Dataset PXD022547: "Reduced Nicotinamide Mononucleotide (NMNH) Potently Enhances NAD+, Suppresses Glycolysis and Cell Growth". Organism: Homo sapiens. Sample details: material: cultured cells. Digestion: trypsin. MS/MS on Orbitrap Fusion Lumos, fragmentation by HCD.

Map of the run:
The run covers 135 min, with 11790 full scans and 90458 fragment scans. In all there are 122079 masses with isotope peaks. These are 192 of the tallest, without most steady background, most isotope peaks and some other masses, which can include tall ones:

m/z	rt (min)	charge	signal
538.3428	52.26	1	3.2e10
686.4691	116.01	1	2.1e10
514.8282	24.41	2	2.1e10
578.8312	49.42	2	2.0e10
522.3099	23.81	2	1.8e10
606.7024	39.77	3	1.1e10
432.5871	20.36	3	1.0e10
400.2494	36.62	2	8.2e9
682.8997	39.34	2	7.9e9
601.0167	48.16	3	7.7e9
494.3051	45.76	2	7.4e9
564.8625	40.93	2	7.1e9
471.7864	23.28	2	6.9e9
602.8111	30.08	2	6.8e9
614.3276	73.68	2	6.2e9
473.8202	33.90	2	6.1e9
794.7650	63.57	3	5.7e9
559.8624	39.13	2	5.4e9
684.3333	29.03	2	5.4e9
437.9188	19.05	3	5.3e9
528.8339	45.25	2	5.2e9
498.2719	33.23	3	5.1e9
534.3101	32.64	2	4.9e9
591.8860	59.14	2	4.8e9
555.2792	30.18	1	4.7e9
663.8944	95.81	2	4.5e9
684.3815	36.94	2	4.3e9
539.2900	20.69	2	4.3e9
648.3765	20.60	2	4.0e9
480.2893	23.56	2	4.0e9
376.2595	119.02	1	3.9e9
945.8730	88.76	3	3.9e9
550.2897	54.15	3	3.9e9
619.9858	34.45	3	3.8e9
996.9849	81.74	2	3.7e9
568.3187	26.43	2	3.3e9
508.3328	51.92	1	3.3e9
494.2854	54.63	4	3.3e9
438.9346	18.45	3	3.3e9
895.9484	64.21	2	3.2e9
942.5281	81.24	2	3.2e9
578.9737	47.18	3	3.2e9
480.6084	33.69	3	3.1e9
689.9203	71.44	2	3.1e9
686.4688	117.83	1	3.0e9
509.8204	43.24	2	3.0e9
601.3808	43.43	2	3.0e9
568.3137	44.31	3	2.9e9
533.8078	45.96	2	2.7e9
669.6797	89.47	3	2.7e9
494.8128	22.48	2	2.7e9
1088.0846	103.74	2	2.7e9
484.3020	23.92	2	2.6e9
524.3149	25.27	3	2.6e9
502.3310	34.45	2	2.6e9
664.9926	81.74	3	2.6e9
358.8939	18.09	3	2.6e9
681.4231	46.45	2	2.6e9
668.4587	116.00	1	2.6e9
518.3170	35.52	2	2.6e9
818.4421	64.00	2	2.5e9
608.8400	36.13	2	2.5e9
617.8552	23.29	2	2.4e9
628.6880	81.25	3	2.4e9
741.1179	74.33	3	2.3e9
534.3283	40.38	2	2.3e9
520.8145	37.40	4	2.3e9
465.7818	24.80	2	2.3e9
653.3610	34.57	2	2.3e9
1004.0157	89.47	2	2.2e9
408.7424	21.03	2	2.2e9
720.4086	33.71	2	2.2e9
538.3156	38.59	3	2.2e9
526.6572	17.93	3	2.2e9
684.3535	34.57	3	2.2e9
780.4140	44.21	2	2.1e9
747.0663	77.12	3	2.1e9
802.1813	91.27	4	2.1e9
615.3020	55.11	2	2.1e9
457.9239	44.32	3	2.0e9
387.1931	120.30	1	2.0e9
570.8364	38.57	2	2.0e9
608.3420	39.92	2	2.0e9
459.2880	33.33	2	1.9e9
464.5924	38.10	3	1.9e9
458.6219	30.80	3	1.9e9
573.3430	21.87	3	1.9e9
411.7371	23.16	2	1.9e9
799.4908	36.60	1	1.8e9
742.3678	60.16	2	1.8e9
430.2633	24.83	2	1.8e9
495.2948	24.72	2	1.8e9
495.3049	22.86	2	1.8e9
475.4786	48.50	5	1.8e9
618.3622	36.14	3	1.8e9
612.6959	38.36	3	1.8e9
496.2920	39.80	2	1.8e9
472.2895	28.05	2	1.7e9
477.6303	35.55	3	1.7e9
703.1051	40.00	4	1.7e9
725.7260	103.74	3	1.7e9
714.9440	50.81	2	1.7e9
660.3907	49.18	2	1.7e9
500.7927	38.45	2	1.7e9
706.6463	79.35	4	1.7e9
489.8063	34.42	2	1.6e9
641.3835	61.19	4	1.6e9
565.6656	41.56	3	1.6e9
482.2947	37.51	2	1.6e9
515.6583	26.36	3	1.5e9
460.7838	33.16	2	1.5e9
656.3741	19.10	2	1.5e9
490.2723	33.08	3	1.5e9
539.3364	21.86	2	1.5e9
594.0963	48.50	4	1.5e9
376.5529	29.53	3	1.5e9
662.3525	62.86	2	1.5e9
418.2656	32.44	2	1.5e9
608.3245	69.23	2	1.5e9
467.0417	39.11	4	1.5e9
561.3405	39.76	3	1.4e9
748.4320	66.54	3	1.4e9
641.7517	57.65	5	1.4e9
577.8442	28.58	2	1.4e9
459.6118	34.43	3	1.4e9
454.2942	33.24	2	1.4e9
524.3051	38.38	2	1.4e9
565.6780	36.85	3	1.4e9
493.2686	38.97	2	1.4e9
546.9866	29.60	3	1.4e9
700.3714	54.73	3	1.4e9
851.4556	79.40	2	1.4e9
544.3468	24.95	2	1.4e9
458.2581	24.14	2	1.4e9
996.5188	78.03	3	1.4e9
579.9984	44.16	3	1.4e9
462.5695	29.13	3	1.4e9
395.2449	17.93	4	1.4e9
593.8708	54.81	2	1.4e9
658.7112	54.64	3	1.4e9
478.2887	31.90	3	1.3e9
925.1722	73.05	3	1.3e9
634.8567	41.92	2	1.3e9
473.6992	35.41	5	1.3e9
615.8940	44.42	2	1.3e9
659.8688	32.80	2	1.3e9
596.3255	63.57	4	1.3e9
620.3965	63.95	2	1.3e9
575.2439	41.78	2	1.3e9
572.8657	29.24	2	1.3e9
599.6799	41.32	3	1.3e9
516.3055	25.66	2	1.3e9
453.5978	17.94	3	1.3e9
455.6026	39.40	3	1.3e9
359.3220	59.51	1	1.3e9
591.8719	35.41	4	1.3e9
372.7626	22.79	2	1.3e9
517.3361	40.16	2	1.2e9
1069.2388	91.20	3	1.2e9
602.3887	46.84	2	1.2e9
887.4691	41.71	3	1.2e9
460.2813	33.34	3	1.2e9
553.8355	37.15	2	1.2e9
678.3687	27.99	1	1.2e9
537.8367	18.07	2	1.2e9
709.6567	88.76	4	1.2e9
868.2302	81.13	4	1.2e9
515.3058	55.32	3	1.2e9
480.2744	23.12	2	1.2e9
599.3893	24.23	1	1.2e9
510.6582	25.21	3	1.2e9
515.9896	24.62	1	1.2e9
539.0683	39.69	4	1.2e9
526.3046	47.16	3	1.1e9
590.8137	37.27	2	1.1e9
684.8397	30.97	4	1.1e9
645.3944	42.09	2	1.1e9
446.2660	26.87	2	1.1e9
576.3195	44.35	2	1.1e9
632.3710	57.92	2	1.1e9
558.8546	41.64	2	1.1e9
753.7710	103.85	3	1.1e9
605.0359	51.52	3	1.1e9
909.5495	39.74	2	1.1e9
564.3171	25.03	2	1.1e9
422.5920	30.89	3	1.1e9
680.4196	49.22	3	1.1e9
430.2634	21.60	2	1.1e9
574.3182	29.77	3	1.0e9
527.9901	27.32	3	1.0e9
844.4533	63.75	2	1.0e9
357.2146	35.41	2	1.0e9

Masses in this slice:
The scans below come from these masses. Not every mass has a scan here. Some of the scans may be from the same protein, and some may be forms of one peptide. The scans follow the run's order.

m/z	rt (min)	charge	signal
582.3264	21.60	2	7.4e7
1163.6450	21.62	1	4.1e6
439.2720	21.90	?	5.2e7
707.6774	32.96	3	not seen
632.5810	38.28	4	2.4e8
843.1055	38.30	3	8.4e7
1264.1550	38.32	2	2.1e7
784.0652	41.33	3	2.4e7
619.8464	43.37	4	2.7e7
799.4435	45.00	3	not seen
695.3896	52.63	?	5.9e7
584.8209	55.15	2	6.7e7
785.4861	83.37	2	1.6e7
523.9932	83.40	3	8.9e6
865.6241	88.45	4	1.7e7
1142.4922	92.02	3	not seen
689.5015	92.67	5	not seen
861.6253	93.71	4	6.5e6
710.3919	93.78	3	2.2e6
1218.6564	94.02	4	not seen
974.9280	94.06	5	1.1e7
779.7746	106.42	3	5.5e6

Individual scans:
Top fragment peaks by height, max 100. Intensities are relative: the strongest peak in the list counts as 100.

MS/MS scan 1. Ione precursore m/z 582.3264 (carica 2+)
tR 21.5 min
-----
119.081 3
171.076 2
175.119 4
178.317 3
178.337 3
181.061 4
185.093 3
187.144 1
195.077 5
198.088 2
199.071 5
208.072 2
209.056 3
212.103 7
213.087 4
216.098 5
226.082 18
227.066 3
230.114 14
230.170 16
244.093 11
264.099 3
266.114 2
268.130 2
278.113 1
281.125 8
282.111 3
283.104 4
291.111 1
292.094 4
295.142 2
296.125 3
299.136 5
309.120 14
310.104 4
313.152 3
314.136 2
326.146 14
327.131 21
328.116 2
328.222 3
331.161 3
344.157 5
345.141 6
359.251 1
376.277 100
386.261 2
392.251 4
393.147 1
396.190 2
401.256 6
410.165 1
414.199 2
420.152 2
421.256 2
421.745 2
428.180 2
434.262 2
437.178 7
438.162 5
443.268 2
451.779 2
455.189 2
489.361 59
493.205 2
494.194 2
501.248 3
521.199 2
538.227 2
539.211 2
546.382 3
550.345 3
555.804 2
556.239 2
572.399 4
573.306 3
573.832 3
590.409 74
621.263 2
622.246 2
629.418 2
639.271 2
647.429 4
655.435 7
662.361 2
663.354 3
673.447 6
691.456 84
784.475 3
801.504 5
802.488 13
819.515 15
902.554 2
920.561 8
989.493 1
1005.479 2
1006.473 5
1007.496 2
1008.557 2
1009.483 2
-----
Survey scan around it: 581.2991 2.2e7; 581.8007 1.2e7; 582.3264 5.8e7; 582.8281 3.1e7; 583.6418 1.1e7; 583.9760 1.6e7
Shortlist:
1. ENTQTTIK[TMT6plex] [99%]
Source protein: Heterogeneous nuclear ribonucleoprotein K (HNRNPK, P61978)
Peak annotations:
212.103: int(TQ-H2O)
216.098: a2
226.082: b2-H2O
227.066: b2-NH3
230.114: int(TQ)
230.170: intact tag
244.093: b2
313.152: int(TQT-H2O)
326.146: int(NTQ-H2O)
327.131: b3-H2O
328.116: b3-NH3
331.161: int(TQT)
344.157: int(NTQ)
345.141: b3
359.251: y1-NH3
376.277: y1
401.256: y5-H2O 2+
451.779: y6-H2O 2+
455.189: b4-H2O
489.361: y2
556.239: b5-H2O
572.399: y3-H2O
590.409: y3
673.447: y4-H2O
691.456: y4
801.504: y5-H2O
802.488: y5-NH3
819.515: y5
902.554: y6-H2O
920.561: y6

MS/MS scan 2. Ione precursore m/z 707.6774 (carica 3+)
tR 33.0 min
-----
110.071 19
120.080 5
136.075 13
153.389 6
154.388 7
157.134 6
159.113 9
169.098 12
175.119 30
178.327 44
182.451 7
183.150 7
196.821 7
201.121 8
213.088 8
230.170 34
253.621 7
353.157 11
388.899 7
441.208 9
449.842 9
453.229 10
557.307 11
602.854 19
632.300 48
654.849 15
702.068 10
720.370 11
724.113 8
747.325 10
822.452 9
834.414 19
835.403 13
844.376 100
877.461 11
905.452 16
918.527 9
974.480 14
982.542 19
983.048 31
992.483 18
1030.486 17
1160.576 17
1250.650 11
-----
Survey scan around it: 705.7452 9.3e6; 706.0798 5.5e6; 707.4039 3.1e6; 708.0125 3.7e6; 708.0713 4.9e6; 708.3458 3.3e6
Shortlist:
1. ALRTDYNASVSVPDSSGPER [99%]
Source protein: Heterogeneous nuclear ribonucleoprotein K (HNRNPK, P61978)
Peak annotations:
136.075: Imm-Y
157.134: a2
175.119: y1
213.088: int(PD)
441.208: y4-NH3
453.229: b8 2+
557.307: b5
632.300: y6
720.370: b6
747.325: y7
834.414: b7
844.376: y8
877.461: a8
905.452: b8
974.480: b9-H2O
992.483: b9
1030.486: y10
1160.576: b11-H2O

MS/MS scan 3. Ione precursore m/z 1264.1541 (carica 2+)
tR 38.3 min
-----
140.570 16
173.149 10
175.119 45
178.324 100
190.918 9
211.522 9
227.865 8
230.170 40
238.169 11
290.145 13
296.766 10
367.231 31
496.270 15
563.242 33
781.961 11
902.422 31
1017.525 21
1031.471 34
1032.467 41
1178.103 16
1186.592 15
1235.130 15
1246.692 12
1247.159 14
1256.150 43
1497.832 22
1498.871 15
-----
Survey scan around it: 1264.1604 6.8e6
Shortlist:
1. [TMT6plex]-HESGASIK[TMT6plex]IDEPLEGSEDR [90%]
Source protein: Heterogeneous nuclear ribonucleoprotein K (HNRNPK, P61978)
Peak annotations:
175.119: y1
230.170: intact tag
290.145: y2
367.231: b1
496.270: b2
563.242: y5
902.422: y8
1031.471: y9
1032.467: y9 13C

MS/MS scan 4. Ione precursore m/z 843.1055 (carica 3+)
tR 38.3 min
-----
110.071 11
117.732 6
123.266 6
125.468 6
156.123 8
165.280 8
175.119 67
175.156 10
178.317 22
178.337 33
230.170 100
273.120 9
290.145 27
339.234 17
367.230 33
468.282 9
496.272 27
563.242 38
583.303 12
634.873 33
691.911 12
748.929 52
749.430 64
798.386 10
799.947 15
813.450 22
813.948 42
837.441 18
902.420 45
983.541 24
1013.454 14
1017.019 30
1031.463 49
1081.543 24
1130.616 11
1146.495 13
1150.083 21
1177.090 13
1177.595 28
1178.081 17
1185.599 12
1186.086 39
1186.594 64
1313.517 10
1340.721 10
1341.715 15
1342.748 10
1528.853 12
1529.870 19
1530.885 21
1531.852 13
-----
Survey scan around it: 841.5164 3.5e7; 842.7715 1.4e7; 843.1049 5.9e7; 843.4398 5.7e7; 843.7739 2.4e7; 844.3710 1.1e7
Same neutral mass as scan 3, at another charge and at about the same time. Shared peaks include scan 3's b1, b2, y1, y2, y5, y8 and y9.
Shortlist:
1. [TMT6plex]-HESGASIK[TMT6plex]IDEPLEGSEDR [99%]
Source protein: Heterogeneous nuclear ribonucleoprotein K (HNRNPK, P61978)
Peak annotations:
110.071: Imm-H
175.119: y1
230.170: intact tag
273.120: y2-NH3
290.145: y2
339.234: a1
367.230: b1
468.282: a2
496.272: b2
563.242: y5
583.303: b3
634.873: b8 2+
748.929: b10 2+
749.430: b10 2+ 13C
798.386: b6
813.450: b11 2+
813.948: b11 2+ 13C
902.420: y8
1013.454: y9-H2O
1031.463: y9
1146.495: y10
1177.090: b18 2+
1177.595: b18 2+ 13C

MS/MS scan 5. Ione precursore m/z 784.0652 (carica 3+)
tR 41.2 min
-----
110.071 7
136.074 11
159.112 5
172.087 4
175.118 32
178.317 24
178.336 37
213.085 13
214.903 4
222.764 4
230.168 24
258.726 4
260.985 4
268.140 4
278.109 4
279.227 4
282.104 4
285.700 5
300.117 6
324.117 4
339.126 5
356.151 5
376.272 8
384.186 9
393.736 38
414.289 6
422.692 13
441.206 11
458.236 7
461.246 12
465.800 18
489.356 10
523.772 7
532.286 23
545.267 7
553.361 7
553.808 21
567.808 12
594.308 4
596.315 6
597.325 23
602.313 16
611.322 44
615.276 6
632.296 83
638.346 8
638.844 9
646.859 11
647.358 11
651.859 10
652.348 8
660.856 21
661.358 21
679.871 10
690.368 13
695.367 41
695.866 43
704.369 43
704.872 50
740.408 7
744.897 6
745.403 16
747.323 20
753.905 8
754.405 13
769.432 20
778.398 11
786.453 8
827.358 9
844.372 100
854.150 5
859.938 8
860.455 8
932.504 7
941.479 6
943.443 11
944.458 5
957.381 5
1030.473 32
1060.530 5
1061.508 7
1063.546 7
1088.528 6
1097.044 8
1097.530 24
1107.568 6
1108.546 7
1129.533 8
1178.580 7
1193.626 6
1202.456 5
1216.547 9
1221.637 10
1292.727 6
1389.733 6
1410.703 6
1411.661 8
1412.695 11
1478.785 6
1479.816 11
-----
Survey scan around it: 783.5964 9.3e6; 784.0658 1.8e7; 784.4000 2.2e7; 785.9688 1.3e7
Against scan 2, the neutral mass is about 229.16 Da heavier. Shared peaks include scan 2's y1, y6, y7, y8 and y10. Moved by the same mass, divided by the ion's charge: scan 2's b5 to 786.453, b8 2+ to 567.808, b9 to 1221.637.
Shortlist:
1. [TMT6plex]-ALRTDYNASVSVPDSSGPER [99%]
Source protein: Heterogeneous nuclear ribonucleoprotein K (HNRNPK, P61978)
Peak annotations:
136.074: Imm-Y
175.118: y1
213.085: int(PD)
230.168: intact tag
278.109: int(YN)
285.700: b3 2+
300.117: int(PDS)
384.186: y3-NH3
393.736: b5 2+
414.289: b2
422.692: y8 2+
441.206: y4-NH3
458.236: y4
523.772: b7-NH3 2+
532.286: b7 2+
545.267: y5
553.361: b3-NH3
567.808: b8 2+
602.313: b9-H2O 2+
611.322: b9 2+
615.276: y6-NH3
632.296: y6
651.859: b10-H2O 2+
652.348: b10-NH3 2+
660.856: b10 2+
661.358: b10 2+ 13C
695.367: b11-H2O 2+
695.866: b11-NH3 2+
704.369: b11 2+
704.872: b11 2+ 13C
744.897: b12-H2O 2+
745.403: b12-NH3 2+
747.323: y7
753.905: b12 2+
754.405: b12 2+ 13C
769.432: b5-NH3
778.398: p-NH3 3+
786.453: b5
827.358: y8-NH3
844.372: y8
859.938: b14 2+
932.504: b6-NH3
943.443: y9
1030.473: y10
1088.528: b19 2+
1129.533: y11
1221.637: b9
1389.733: b11-H2O

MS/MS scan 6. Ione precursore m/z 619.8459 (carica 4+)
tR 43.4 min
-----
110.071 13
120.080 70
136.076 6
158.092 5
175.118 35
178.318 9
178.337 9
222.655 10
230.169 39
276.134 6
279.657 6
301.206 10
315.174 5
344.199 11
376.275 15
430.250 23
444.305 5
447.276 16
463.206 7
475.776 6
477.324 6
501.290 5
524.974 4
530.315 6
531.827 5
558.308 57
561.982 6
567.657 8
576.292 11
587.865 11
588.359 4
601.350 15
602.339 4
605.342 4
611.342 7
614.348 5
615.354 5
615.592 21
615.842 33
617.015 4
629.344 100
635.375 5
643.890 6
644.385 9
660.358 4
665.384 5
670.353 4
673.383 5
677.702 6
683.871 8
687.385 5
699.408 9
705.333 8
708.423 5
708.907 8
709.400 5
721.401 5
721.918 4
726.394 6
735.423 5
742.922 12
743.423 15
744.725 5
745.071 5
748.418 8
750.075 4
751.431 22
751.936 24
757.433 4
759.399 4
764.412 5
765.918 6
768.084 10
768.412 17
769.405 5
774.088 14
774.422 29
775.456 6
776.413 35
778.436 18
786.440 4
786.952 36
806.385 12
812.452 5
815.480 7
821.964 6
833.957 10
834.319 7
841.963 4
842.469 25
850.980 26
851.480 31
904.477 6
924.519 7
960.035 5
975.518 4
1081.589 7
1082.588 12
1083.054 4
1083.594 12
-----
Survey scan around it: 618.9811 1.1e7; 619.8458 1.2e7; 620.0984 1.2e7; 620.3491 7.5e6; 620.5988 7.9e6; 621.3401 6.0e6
Shortlist:
1. [TMT6plex]-AEQAFQASQIK[TMT6plex]ENELRR [99%]
Source protein: Centromere protein F (CENPF, P49454)
Peak annotations:
120.080: Imm-F
158.092: y1-NH3
175.118: y1
222.655: y3 2+
230.169: intact tag
276.134: int(FQ)
301.206: b1
344.199: y5 2+
430.250: b2
444.305: y3
501.290: y10 3+
524.974: y11 3+
530.315: a3
558.308: b3
567.657: y12 3+
601.350: a4
611.342: b4-H2O
615.592: p-NH3 4+
615.842: p-NH3 4+ 13C
629.344: b4
635.375: y8-NH3 2+
643.890: y8 2+
670.353: y5-NH3
687.385: y5
699.408: y9-NH3 2+
742.922: y10-NH3 2+
743.423: y10-NH3 2+ 13C
748.418: a5
751.431: y10 2+
751.936: y10 2+ 13C
768.084: b16 3+
768.412: b16 3+ 13C
776.413: b5
778.436: y11-NH3 2+
786.952: y11 2+
821.964: b11-H2O 2+
842.469: y12-NH3 2+
850.980: y12 2+
851.480: y12 2+ 13C
904.477: b6
924.519: y13 2+
960.035: y14 2+
975.518: b7

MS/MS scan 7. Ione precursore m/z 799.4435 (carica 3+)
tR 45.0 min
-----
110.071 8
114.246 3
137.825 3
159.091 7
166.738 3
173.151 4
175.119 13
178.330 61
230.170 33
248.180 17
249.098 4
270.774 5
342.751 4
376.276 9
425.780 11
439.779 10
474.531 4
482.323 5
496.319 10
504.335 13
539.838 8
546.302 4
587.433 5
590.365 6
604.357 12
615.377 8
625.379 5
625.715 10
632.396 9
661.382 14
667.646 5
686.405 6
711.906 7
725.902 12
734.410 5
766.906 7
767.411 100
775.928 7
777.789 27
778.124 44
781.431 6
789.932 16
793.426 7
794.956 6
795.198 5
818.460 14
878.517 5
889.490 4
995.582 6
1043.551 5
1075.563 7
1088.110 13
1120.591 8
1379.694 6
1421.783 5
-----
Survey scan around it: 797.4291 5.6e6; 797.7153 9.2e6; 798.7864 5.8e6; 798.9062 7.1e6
Shortlist:
1. [TMT6plex]-K[TMT6plex]QYLSENEQWQQK[TMT6plex] [99%]
Source protein: Centromere protein F (CENPF, P49454)
Peak annotations:
159.091: Imm-W
230.170: intact tag
376.276: y1
439.779: b3 2+
496.319: b4 2+
504.335: y2
539.838: b5 2+
587.433: b1
604.357: b6 2+
632.396: y3
661.382: b7 2+
725.902: b8 2+
789.932: b9 2+
1075.563: y6

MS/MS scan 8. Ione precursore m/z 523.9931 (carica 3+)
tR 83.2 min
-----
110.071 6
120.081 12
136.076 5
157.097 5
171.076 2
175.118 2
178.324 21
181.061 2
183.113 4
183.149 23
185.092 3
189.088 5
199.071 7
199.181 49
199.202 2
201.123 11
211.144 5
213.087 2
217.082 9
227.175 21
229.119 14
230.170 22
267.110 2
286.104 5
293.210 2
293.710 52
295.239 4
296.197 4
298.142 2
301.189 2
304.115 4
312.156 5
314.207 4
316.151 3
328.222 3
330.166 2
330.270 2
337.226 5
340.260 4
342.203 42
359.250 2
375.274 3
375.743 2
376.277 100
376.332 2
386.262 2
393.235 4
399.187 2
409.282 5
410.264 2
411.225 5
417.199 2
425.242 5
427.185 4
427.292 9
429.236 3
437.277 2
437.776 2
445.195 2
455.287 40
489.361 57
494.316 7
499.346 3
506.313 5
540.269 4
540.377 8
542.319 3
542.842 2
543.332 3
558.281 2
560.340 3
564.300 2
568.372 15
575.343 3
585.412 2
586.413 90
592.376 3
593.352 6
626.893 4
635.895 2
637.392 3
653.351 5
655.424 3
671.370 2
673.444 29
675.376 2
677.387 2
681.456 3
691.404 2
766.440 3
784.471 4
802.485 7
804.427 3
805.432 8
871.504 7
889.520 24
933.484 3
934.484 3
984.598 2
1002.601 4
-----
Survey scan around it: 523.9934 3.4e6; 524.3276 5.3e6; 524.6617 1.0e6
Shortlist:
1. IILDLISESPIK[TMT6plex] [99%]
Source protein: Heterogeneous nuclear ribonucleoprotein K (HNRNPK, P61978)
Peak annotations:
157.097: int(SP-CO)
183.113: int(IS-H2O)
183.149: int(PI-CO)
185.092: int(SP)
189.088: int(SE-CO)
199.071: int(SE-H2O)
199.181: a2
201.123: int(IS)
211.144: int(PI)
217.082: int(SE)
227.175: b2
229.119: int(LD)
230.170: intact tag
286.104: int(SES-H2O)
293.710: y3 2+
296.197: int(LIS-H2O)
304.115: int(SES)
312.156: int(ISE-H2O)
314.207: int(LIS)
328.222: y4-H2O 2+
330.166: int(ISE)
337.226: y4 2+
340.260: b3
342.203: int(ILD)
359.250: y1-NH3
376.277: y1
393.235: y5-NH3 2+
417.199: int(ISES)
427.292: a4
429.236: int(DLIS)
437.277: b4-H2O
455.287: b4
489.361: y2
540.377: a5
568.372: b5
586.413: y3
673.444: y4
681.456: b6
784.471: y5-H2O
802.485: y5
871.504: y6-H2O
889.520: y6
984.598: y7-H2O
1002.601: y7

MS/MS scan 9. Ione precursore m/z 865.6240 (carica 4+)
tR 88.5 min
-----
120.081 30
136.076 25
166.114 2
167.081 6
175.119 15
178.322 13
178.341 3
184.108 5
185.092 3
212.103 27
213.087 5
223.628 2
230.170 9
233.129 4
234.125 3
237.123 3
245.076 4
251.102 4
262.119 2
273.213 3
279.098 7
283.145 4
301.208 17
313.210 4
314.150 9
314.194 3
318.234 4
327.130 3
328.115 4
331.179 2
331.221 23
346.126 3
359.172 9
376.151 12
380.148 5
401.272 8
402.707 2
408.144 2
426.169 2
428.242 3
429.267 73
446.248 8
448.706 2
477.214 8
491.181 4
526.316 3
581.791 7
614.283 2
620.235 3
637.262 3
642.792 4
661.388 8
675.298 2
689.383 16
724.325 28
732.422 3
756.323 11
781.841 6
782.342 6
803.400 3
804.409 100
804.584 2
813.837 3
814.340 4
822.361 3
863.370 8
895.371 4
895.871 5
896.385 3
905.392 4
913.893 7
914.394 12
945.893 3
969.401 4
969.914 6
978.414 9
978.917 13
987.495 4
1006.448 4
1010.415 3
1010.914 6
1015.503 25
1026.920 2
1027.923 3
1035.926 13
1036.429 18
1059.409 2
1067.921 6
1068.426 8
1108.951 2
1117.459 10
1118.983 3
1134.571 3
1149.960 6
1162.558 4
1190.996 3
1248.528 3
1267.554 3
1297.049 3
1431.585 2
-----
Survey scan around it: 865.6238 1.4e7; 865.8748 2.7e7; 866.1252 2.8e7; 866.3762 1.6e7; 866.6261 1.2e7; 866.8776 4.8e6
Shortlist:
1. [TMT6plex]-AQPYDPNFYDETYDYGGFTM[Oxidation]MFDDRR [80%]
2. [TMT6plex]-AQPYDPNFYDETYDYGGFTMM[Oxidation]FDDRR [15%]
Source protein: Heterogeneous nuclear ribonucleoprotein K (HNRNPK, P61978)
Peak annotations for the first candidate:
120.081: Imm-F
136.076: Imm-Y
166.114: y2 2+
175.119: y1
184.108: int(PN-CO)
185.092: int(DP-CO)
212.103: int(PN)
213.087: int(DP)
223.628: y3 2+
230.170: intact tag
234.125: int(NF-CO)
245.076: int(DE)
251.102: int(YD-CO)
262.119: int(NF)
273.213: a1
279.098: int(YD)
301.208: b1
313.210: y2-H2O
314.194: y2-NH3
327.130: int(DPN)
328.115: int(DET-H2O)
331.221: y2
346.126: int(DET)
359.172: int(PNF)
376.151: int(PYD)
380.148: int(TYD)
401.272: a2
426.169: int(FYD)
429.267: b2
446.248: y3
526.316: b3
637.262: int(PNFYD)
661.388: a4
689.383: b4
724.325: y12-CH4SO 2+
756.323: y12 2+
781.841: y13-CH4SO 2+
782.342: y13-CH4SO 2+ 13C
804.409: b5
813.837: y13 2+
814.340: y13 2+ 13C
822.361: y6-NH3
863.370: y14-CH4SO 2+
895.371: y14 2+
895.871: y14 2+ 13C
913.893: y15-CH4SO 2+
914.394: y15-CH4SO 2+ 13C
945.893: y15 2+
969.401: y7-NH3
978.414: y16-CH4SO 2+
978.917: y16-CH4SO 2+ 13C
1010.415: y16 2+
1010.914: y16 2+ 13C
1015.503: b7
1035.926: y17-CH4SO 2+
1036.429: y17-CH4SO 2+ 13C
1059.409: y17-NH3 2+
1067.921: y17 2+
1068.426: y17 2+ 13C

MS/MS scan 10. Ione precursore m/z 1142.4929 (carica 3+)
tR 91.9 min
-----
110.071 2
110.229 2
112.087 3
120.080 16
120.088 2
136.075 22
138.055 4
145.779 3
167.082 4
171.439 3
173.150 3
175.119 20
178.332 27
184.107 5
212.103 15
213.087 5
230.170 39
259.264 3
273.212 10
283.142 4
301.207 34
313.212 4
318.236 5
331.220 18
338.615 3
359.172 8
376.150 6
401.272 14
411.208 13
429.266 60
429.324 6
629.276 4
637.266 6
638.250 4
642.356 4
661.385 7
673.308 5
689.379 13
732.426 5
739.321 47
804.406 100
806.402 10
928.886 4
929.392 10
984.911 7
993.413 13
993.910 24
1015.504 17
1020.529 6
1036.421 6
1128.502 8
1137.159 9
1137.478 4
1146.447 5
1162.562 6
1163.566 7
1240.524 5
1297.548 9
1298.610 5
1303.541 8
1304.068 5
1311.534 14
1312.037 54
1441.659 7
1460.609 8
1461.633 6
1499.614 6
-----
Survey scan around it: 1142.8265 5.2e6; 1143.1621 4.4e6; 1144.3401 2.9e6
Shortlist:
1. [TMT6plex]-AQPYDPNFYDETYDYGGFTMMFDD[Dehydrated]RR [35%]
2. [TMT6plex]-AQPYDPNFYDETYDYGGFTMMFD[Dehydrated]DRR [5%]
3. something else [60%]
Source protein: Heterogeneous nuclear ribonucleoprotein K (HNRNPK, P61978), if the peptide is right
Peak annotations for the first candidate:
112.087: Imm-R-NH3
120.080: Imm-F
136.075: Imm-Y
175.119: y1
184.107: int(PN-CO)
212.103: int(PN)
213.087: int(DP)
230.170: intact tag
273.212: a1
301.207: b1
331.220: y2
359.172: int(PNF)
376.150: int(PYD)
401.272: a2
411.208: y3-NH3
429.266: b2
629.276: y10 2+
661.385: a4
673.308: y5-NH3
689.379: b4
739.321: y12 2+
804.406: b5
928.886: y15 2+
984.911: y16-NH3 2+
993.413: y16 2+
993.910: y16 2+ 13C
1015.504: b7
1036.421: y8-NH3
1162.562: b8
1163.566: b8 13C
1240.524: y10-NH3
1297.548: y11-NH3
1311.534: y21 2+
1460.609: y12-NH3

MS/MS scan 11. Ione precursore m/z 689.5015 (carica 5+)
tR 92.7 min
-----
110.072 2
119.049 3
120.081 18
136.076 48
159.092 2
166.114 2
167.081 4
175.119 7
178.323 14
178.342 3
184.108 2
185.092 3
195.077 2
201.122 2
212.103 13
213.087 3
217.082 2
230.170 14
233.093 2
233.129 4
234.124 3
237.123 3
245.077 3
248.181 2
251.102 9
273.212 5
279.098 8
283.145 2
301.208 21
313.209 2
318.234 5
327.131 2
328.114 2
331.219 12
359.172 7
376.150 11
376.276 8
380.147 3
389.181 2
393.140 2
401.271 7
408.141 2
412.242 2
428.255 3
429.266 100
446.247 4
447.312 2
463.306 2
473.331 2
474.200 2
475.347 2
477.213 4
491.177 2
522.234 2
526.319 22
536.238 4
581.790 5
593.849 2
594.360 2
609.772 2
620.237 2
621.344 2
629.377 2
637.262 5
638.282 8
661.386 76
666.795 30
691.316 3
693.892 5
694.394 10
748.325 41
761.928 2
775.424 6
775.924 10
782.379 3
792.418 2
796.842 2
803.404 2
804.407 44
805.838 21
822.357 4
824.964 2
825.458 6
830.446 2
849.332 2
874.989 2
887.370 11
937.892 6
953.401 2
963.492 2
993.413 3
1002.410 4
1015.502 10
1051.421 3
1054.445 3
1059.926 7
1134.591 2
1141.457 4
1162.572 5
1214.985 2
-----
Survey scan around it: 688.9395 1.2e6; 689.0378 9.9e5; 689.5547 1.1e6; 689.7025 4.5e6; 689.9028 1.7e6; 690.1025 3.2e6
Shortlist:
1. [TMT6plex]-AQPYDPNFYDETYDYGGFTMMFDDRR [99%]
Source protein: Heterogeneous nuclear ribonucleoprotein K (HNRNPK, P61978)
Peak annotations:
120.081: Imm-F
136.076: Imm-Y
166.114: y2 2+
175.119: y1
184.108: int(PN-CO)
185.092: int(DP-CO)
212.103: int(PN)
213.087: int(DP)
217.082: int(DE-CO)
230.170: intact tag
233.093: int(TM)
245.077: int(DE)
251.102: int(YD-CO)
273.212: a1
279.098: int(YD)
301.208: b1
313.209: y2-H2O
327.131: int(DPN)
331.219: y2
359.172: int(PNF)
376.150: int(PYD)
380.147: int(TYD)
389.181: int(QPY)
393.140: int(DYGG)
401.271: a2
408.141: int(YDE)
412.242: b2-NH3
429.266: b2
446.247: y3
474.200: int(DPNF)
522.234: int(PNFY)
526.319: b3
536.238: y8 2+
609.772: y9 2+
637.262: int(PNFYD)
638.282: y10 2+
666.795: y11 2+
691.316: y5-NH3
748.325: y12 2+
804.407: b5
805.838: y13 2+
822.357: y6-NH3
887.370: y14 2+
937.892: y15 2+
953.401: y7-NH3
993.413: y16-H2O 2+
1002.410: y16 2+
1015.502: b7
1051.421: y17-NH3 2+
1054.445: y8-NH3
1059.926: y17 2+
1141.457: y18 2+
1162.572: b8
1214.985: y19 2+

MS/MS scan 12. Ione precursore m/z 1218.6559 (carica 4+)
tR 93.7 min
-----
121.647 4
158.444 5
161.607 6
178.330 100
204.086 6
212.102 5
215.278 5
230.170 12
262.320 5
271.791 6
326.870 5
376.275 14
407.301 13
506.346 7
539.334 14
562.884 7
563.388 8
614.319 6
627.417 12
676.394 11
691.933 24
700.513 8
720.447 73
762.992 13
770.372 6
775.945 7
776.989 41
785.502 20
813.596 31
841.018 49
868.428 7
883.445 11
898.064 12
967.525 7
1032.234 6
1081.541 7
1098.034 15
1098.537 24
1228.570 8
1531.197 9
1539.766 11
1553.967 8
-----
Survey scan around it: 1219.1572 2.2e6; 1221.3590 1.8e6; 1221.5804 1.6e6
Shortlist:
1. [TMT6plex]-K[TMT6plex]IIPTLEEGLQLPSPTATSQLPLESDAVEC[Carbamidomethyl]LNYQHYK[TMT6plex] isolated at M+1 [35%]
2. [TMT6plex]-K[TMT6plex]IIPTLEEGLQLPSPTATSQLPLESDAVEC[Carbamidomethyl]LN[Deamidated]YQHYK[TMT6plex] [30%]
3. [TMT6plex]-K[TMT6plex]IIPTLEEGLQLPSPTATSQ[Deamidated]LPLESDAVEC[Carbamidomethyl]LNYQHYK[TMT6plex] [20%]
4. something else [15%]
Source protein: Heterogeneous nuclear ribonucleoprotein K (HNRNPK, P61978)
Peak annotations for the first candidate:
230.170: intact tag
376.275: y1
407.301: b3 2+
506.346: b5 2+
539.334: y2
562.884: b6 2+
563.388: b6 2+ 13C
627.417: b7 2+
676.394: y3
691.933: b8 2+
700.513: b2
720.447: b9 2+
776.989: b10 2+
813.596: b3
841.018: b11 2+
967.525: y5
1081.541: y6
1098.034: y16 2+
1098.537: y16 2+ 13C

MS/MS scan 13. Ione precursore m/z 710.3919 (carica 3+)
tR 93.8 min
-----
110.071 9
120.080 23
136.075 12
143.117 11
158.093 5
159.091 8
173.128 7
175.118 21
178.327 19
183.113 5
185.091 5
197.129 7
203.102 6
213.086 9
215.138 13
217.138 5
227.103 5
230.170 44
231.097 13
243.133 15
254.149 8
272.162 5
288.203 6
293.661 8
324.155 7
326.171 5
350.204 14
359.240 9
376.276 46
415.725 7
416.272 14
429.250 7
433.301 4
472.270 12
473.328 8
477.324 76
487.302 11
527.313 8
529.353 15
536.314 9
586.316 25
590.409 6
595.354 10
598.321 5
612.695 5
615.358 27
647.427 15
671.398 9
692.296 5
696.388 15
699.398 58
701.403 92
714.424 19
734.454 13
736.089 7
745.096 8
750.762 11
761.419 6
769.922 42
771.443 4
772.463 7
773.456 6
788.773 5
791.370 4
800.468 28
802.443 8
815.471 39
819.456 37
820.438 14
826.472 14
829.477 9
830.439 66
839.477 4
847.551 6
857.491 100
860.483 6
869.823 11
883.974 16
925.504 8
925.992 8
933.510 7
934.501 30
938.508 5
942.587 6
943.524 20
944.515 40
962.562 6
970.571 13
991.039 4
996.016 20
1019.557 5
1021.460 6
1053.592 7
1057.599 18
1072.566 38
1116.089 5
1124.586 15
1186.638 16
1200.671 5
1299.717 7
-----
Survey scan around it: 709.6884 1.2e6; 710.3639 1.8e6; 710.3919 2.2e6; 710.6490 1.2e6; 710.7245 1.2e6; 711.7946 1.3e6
Shortlist:
1. [TMT6plex]-NQNLMLELETVQQALR [99%]
Source protein: Centromere protein F (CENPF, P49454)
Peak annotations:
158.093: y1-NH3
175.118: y1
230.170: intact tag
288.203: y2
359.240: y3
472.270: b2
487.302: y4
586.316: b3
615.358: y5
699.398: b4
714.424: y6
802.443: a5
815.471: y7
820.438: y14-H2O 2+
830.439: b5
925.504: b6-H2O
943.524: b6
944.515: y8
1057.599: y9
1072.566: b7
1186.638: y10
1299.717: y11

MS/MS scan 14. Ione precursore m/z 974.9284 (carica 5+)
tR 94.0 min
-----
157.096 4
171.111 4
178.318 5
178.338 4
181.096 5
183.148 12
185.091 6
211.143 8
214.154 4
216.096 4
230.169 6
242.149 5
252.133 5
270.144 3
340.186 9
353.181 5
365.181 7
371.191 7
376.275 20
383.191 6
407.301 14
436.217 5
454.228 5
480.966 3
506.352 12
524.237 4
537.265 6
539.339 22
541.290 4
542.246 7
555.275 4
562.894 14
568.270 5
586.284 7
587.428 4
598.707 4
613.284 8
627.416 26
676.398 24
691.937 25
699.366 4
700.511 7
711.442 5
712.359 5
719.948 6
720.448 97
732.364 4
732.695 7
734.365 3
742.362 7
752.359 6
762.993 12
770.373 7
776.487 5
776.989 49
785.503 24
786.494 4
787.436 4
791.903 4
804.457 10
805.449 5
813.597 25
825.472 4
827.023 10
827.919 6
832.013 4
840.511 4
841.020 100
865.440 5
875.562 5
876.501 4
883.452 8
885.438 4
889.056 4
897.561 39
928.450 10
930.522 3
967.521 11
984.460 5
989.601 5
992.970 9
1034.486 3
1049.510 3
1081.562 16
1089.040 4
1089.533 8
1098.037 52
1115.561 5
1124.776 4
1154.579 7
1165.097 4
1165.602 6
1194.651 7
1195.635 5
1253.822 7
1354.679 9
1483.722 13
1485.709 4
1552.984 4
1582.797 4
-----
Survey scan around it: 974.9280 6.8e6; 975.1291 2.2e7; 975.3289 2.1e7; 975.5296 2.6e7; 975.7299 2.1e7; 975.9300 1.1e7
Shortlist:
1. [TMT6plex]-K[TMT6plex]IIPTLEEGLQLPSPTATSQLPLESDAVEC[Carbamidomethyl]LNYQHYK[TMT6plex] [99%]
Source protein: Heterogeneous nuclear ribonucleoprotein K (HNRNPK, P61978)
Peak annotations:
157.096: int(PS-CO)
171.111: int(GL)
183.148: int(IP-CO)
185.091: int(PS)
211.143: int(IP)
214.154: int(LQ-CO)
216.096: int(SQ)
230.169: intact tag
242.149: int(LQ)
252.133: int(PTA-H2O)
270.144: int(PTA)
340.186: int(PLE)
371.191: int(PTAT)
376.275: y1
383.191: int(PSPT)
407.301: b3 2+
454.228: int(PSPTA)
506.352: b5 2+
539.339: y2
541.290: y6 2+
542.246: int(PLESD)
555.275: int(PSPTAT)
562.894: b6 2+
586.284: int(PTATSQ)
587.428: b1
613.284: int(PLESDA)
627.416: b7 2+
676.398: y3
691.937: b8 2+
700.511: b2
711.442: b9-H2O 2+
720.448: b9 2+
732.364: y16 3+
732.695: y16 3+ 13C
742.362: y9 2+
776.989: b10 2+
787.436: y4-NH3
791.903: y10 2+
804.457: y4
813.597: b3
832.013: b11-H2O 2+
841.020: b11 2+
889.056: b12-NH3 2+
897.561: b12 2+
928.450: y13 2+
967.521: y5
984.460: y14-NH3 2+
989.601: b14 2+
992.970: y14 2+
1049.510: y15 2+
1081.562: y6
1089.040: y16-H2O 2+
1089.533: y16-NH3 2+
1098.037: y16 2+
1124.776: b6
1154.579: y17 2+
1194.651: y7
1253.822: b7
1354.679: y8
1483.722: y9
1552.984: b10
1582.797: y10

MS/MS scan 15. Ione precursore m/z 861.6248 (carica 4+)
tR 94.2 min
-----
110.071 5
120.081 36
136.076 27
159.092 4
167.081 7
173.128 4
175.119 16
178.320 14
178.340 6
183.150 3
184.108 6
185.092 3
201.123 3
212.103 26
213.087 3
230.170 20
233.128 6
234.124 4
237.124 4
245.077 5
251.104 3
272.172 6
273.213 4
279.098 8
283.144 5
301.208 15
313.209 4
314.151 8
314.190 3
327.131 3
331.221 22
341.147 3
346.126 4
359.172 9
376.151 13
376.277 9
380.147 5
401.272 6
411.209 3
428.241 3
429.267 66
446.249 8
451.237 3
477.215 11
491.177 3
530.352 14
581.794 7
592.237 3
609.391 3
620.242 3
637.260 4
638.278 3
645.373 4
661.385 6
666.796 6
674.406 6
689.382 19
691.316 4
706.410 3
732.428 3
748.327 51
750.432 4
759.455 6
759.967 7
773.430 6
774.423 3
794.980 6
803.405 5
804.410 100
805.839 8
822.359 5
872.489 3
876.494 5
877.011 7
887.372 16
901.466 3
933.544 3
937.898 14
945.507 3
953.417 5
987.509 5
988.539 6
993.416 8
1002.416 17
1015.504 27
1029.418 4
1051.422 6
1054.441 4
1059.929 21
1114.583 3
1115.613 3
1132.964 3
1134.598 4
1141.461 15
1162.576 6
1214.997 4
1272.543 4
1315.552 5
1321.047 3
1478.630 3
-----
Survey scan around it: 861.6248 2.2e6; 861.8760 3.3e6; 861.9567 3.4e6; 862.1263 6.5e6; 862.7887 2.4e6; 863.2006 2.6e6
The same neutral mass as scan 11, at another charge, but 2 min later. Shared peaks include that scan's y12 2+, y13 2+, y14 2+, y15 2+, y16 2+, y17 2+, y18 2+ and y19 2+.
Shortlist:
1. [TMT6plex]-AQPYDPNFYDETYDYGGFTMMFDDRR [99%]
Source protein: Heterogeneous nuclear ribonucleoprotein K (HNRNPK, P61978)
Peak annotations:
120.081: Imm-F
136.076: Imm-Y
175.119: y1
184.108: int(PN-CO)
185.092: int(DP-CO)
212.103: int(PN)
213.087: int(DP)
230.170: intact tag
245.077: int(DE)
251.104: int(YD-CO)
273.213: a1
279.098: int(YD)
301.208: b1
313.209: y2-H2O
314.190: y2-NH3
327.131: int(DPN)
331.221: y2
346.126: int(DET)
359.172: int(PNF)
376.151: int(PYD)
380.147: int(TYD)
401.272: a2
428.241: y3-H2O
429.267: b2
446.249: y3
637.260: int(PNFYD)
638.278: y10 2+
661.385: a4
666.796: y11 2+
689.382: b4
691.316: y5-NH3
748.327: y12 2+
804.410: b5
805.839: y13 2+
822.359: y6-NH3
887.372: y14 2+
901.466: b6
937.898: y15 2+
987.509: a7
993.416: y16-H2O 2+
1002.416: y16 2+
1015.504: b7
1051.422: y17-NH3 2+
1054.441: y8-NH3
1059.929: y17 2+
1141.461: y18 2+
1162.576: b8
1214.997: y19 2+
1315.552: y11-NH3
1478.630: y12-NH3

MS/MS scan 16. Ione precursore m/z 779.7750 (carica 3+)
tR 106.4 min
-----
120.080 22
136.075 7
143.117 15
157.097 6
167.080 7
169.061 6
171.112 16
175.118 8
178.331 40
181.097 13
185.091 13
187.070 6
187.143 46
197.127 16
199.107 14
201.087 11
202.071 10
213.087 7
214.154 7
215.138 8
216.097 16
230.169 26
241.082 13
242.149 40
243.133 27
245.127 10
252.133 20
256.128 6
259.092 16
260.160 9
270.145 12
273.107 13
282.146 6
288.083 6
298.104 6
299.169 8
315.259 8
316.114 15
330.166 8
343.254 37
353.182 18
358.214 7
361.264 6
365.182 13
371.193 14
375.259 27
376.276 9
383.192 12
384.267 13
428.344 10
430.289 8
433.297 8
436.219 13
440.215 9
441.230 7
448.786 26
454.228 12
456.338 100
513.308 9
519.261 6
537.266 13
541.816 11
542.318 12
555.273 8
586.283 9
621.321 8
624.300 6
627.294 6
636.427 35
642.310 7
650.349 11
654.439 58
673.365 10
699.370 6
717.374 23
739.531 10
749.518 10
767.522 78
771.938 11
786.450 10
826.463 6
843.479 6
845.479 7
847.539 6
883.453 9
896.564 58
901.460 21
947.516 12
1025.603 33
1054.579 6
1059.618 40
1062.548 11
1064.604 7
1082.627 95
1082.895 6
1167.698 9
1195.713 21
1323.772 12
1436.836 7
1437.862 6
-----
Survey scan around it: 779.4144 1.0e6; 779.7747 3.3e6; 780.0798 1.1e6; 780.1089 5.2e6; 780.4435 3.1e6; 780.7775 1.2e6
Shortlist:
1. [TMT6plex]-IIPTLEEGLQLPSPTATSQL [99%]
Source protein: Heterogeneous nuclear ribonucleoprotein K (HNRNPK, P61978)
Peak annotations:
143.117: int(GL-CO)
157.097: int(PS-CO)
167.080: int(PS-H2O)
169.061: int(EG-H2O)
171.112: int(GL)
181.097: int(PT-H2O)
185.091: int(PS)
187.070: int(EG)
187.143: int(TL-CO)
197.127: int(TL-H2O)
199.107: int(PT)
215.138: int(TL)
216.097: int(SQ)
230.169: intact tag
241.082: int(EE-H2O)
242.149: y2-H2O
243.133: y2-NH3
252.133: int(PTA-H2O)
259.092: int(EE)
260.160: y2
270.145: int(PTA)
282.146: int(PSP)
298.104: int(EEG-H2O)
299.169: int(GLQ)
315.259: a1
316.114: int(EEG)
330.166: y3-NH3
343.254: b1
371.193: int(PTAT)
383.192: int(PSPT)
428.344: a2
441.230: int(PTLE)
454.228: int(PSPTA)
456.338: b2
555.273: int(PSPTAT)
586.283: int(PTATSQ)
627.294: int(PTLEEG)
636.427: b4-H2O
654.439: b4
699.370: y7-H2O
717.374: y7
739.531: a5
749.518: b5-H2O
767.522: b5
883.453: y9-H2O
896.564: b6
901.460: y9
1025.603: b7
1082.627: b8
1195.713: b9
1323.772: b10

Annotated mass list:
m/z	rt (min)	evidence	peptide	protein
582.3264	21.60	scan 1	ENTQTTIK[TMT6plex]	HNRNPK
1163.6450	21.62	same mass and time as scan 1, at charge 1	ENTQTTIK[TMT6plex]	HNRNPK
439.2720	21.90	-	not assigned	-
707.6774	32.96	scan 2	ALRTDYNASVSVPDSSGPER	HNRNPK
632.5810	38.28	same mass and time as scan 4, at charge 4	[TMT6plex]-HESGASIK[TMT6plex]IDEPLEGSEDR	HNRNPK
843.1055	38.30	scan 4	[TMT6plex]-HESGASIK[TMT6plex]IDEPLEGSEDR	HNRNPK
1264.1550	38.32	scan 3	[TMT6plex]-HESGASIK[TMT6plex]IDEPLEGSEDR	HNRNPK
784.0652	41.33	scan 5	[TMT6plex]-ALRTDYNASVSVPDSSGPER	HNRNPK
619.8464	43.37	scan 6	[TMT6plex]-AEQAFQASQIK[TMT6plex]ENELRR	CENPF
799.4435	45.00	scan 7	[TMT6plex]-K[TMT6plex]QYLSENEQWQQK[TMT6plex]	CENPF
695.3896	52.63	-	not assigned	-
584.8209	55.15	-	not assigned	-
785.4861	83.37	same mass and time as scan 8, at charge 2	IILDLISESPIK[TMT6plex]	HNRNPK
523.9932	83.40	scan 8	IILDLISESPIK[TMT6plex]	HNRNPK
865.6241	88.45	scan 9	[TMT6plex]-AQPYDPNFYDETYDYGGFTM[Oxidation]MFDDRR (site uncertain)	HNRNPK
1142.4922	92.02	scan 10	[TMT6plex]-AQPYDPNFYDETYDYGGFTMMFDD[Dehydrated]RR (only a guess)	HNRNPK, if the peptide is right
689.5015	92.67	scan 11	[TMT6plex]-AQPYDPNFYDETYDYGGFTMMFDDRR	HNRNPK
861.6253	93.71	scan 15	[TMT6plex]-AQPYDPNFYDETYDYGGFTMMFDDRR	HNRNPK
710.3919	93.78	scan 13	[TMT6plex]-NQNLMLELETVQQALR	CENPF
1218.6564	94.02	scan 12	[TMT6plex]-K[TMT6plex]IIPTLEEGLQLPSPTATSQLPLESDAVEC[Carbamidomethyl]LNYQHYK[TMT6plex] isolated at M+1 (uncertain)	HNRNPK
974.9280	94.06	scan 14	[TMT6plex]-K[TMT6plex]IIPTLEEGLQLPSPTATSQLPLESDAVEC[Carbamidomethyl]LNYQHYK[TMT6plex]	HNRNPK
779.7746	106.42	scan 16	[TMT6plex]-IIPTLEEGLQLPSPTATSQL	HNRNPK

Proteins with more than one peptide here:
- Scans 1, 2, 3, 4, 5, 8, 9, 11, 12, 14, 15 and 16: 7 peptides of Heterogeneous nuclear ribonucleoprotein K (HNRNPK, P61978). These scans cover residues 67-86, 103-139, 172-179, 208-219, 222-247 and 415-433 of its 463 residues. Scan 10 may belong here too.
- Scans 6, 7 and 13: 3 peptides of Centromere protein F (CENPF, P49454). These scans cover residues 463-479, 1096-1111 and 1600-1612 of its 3114 residues.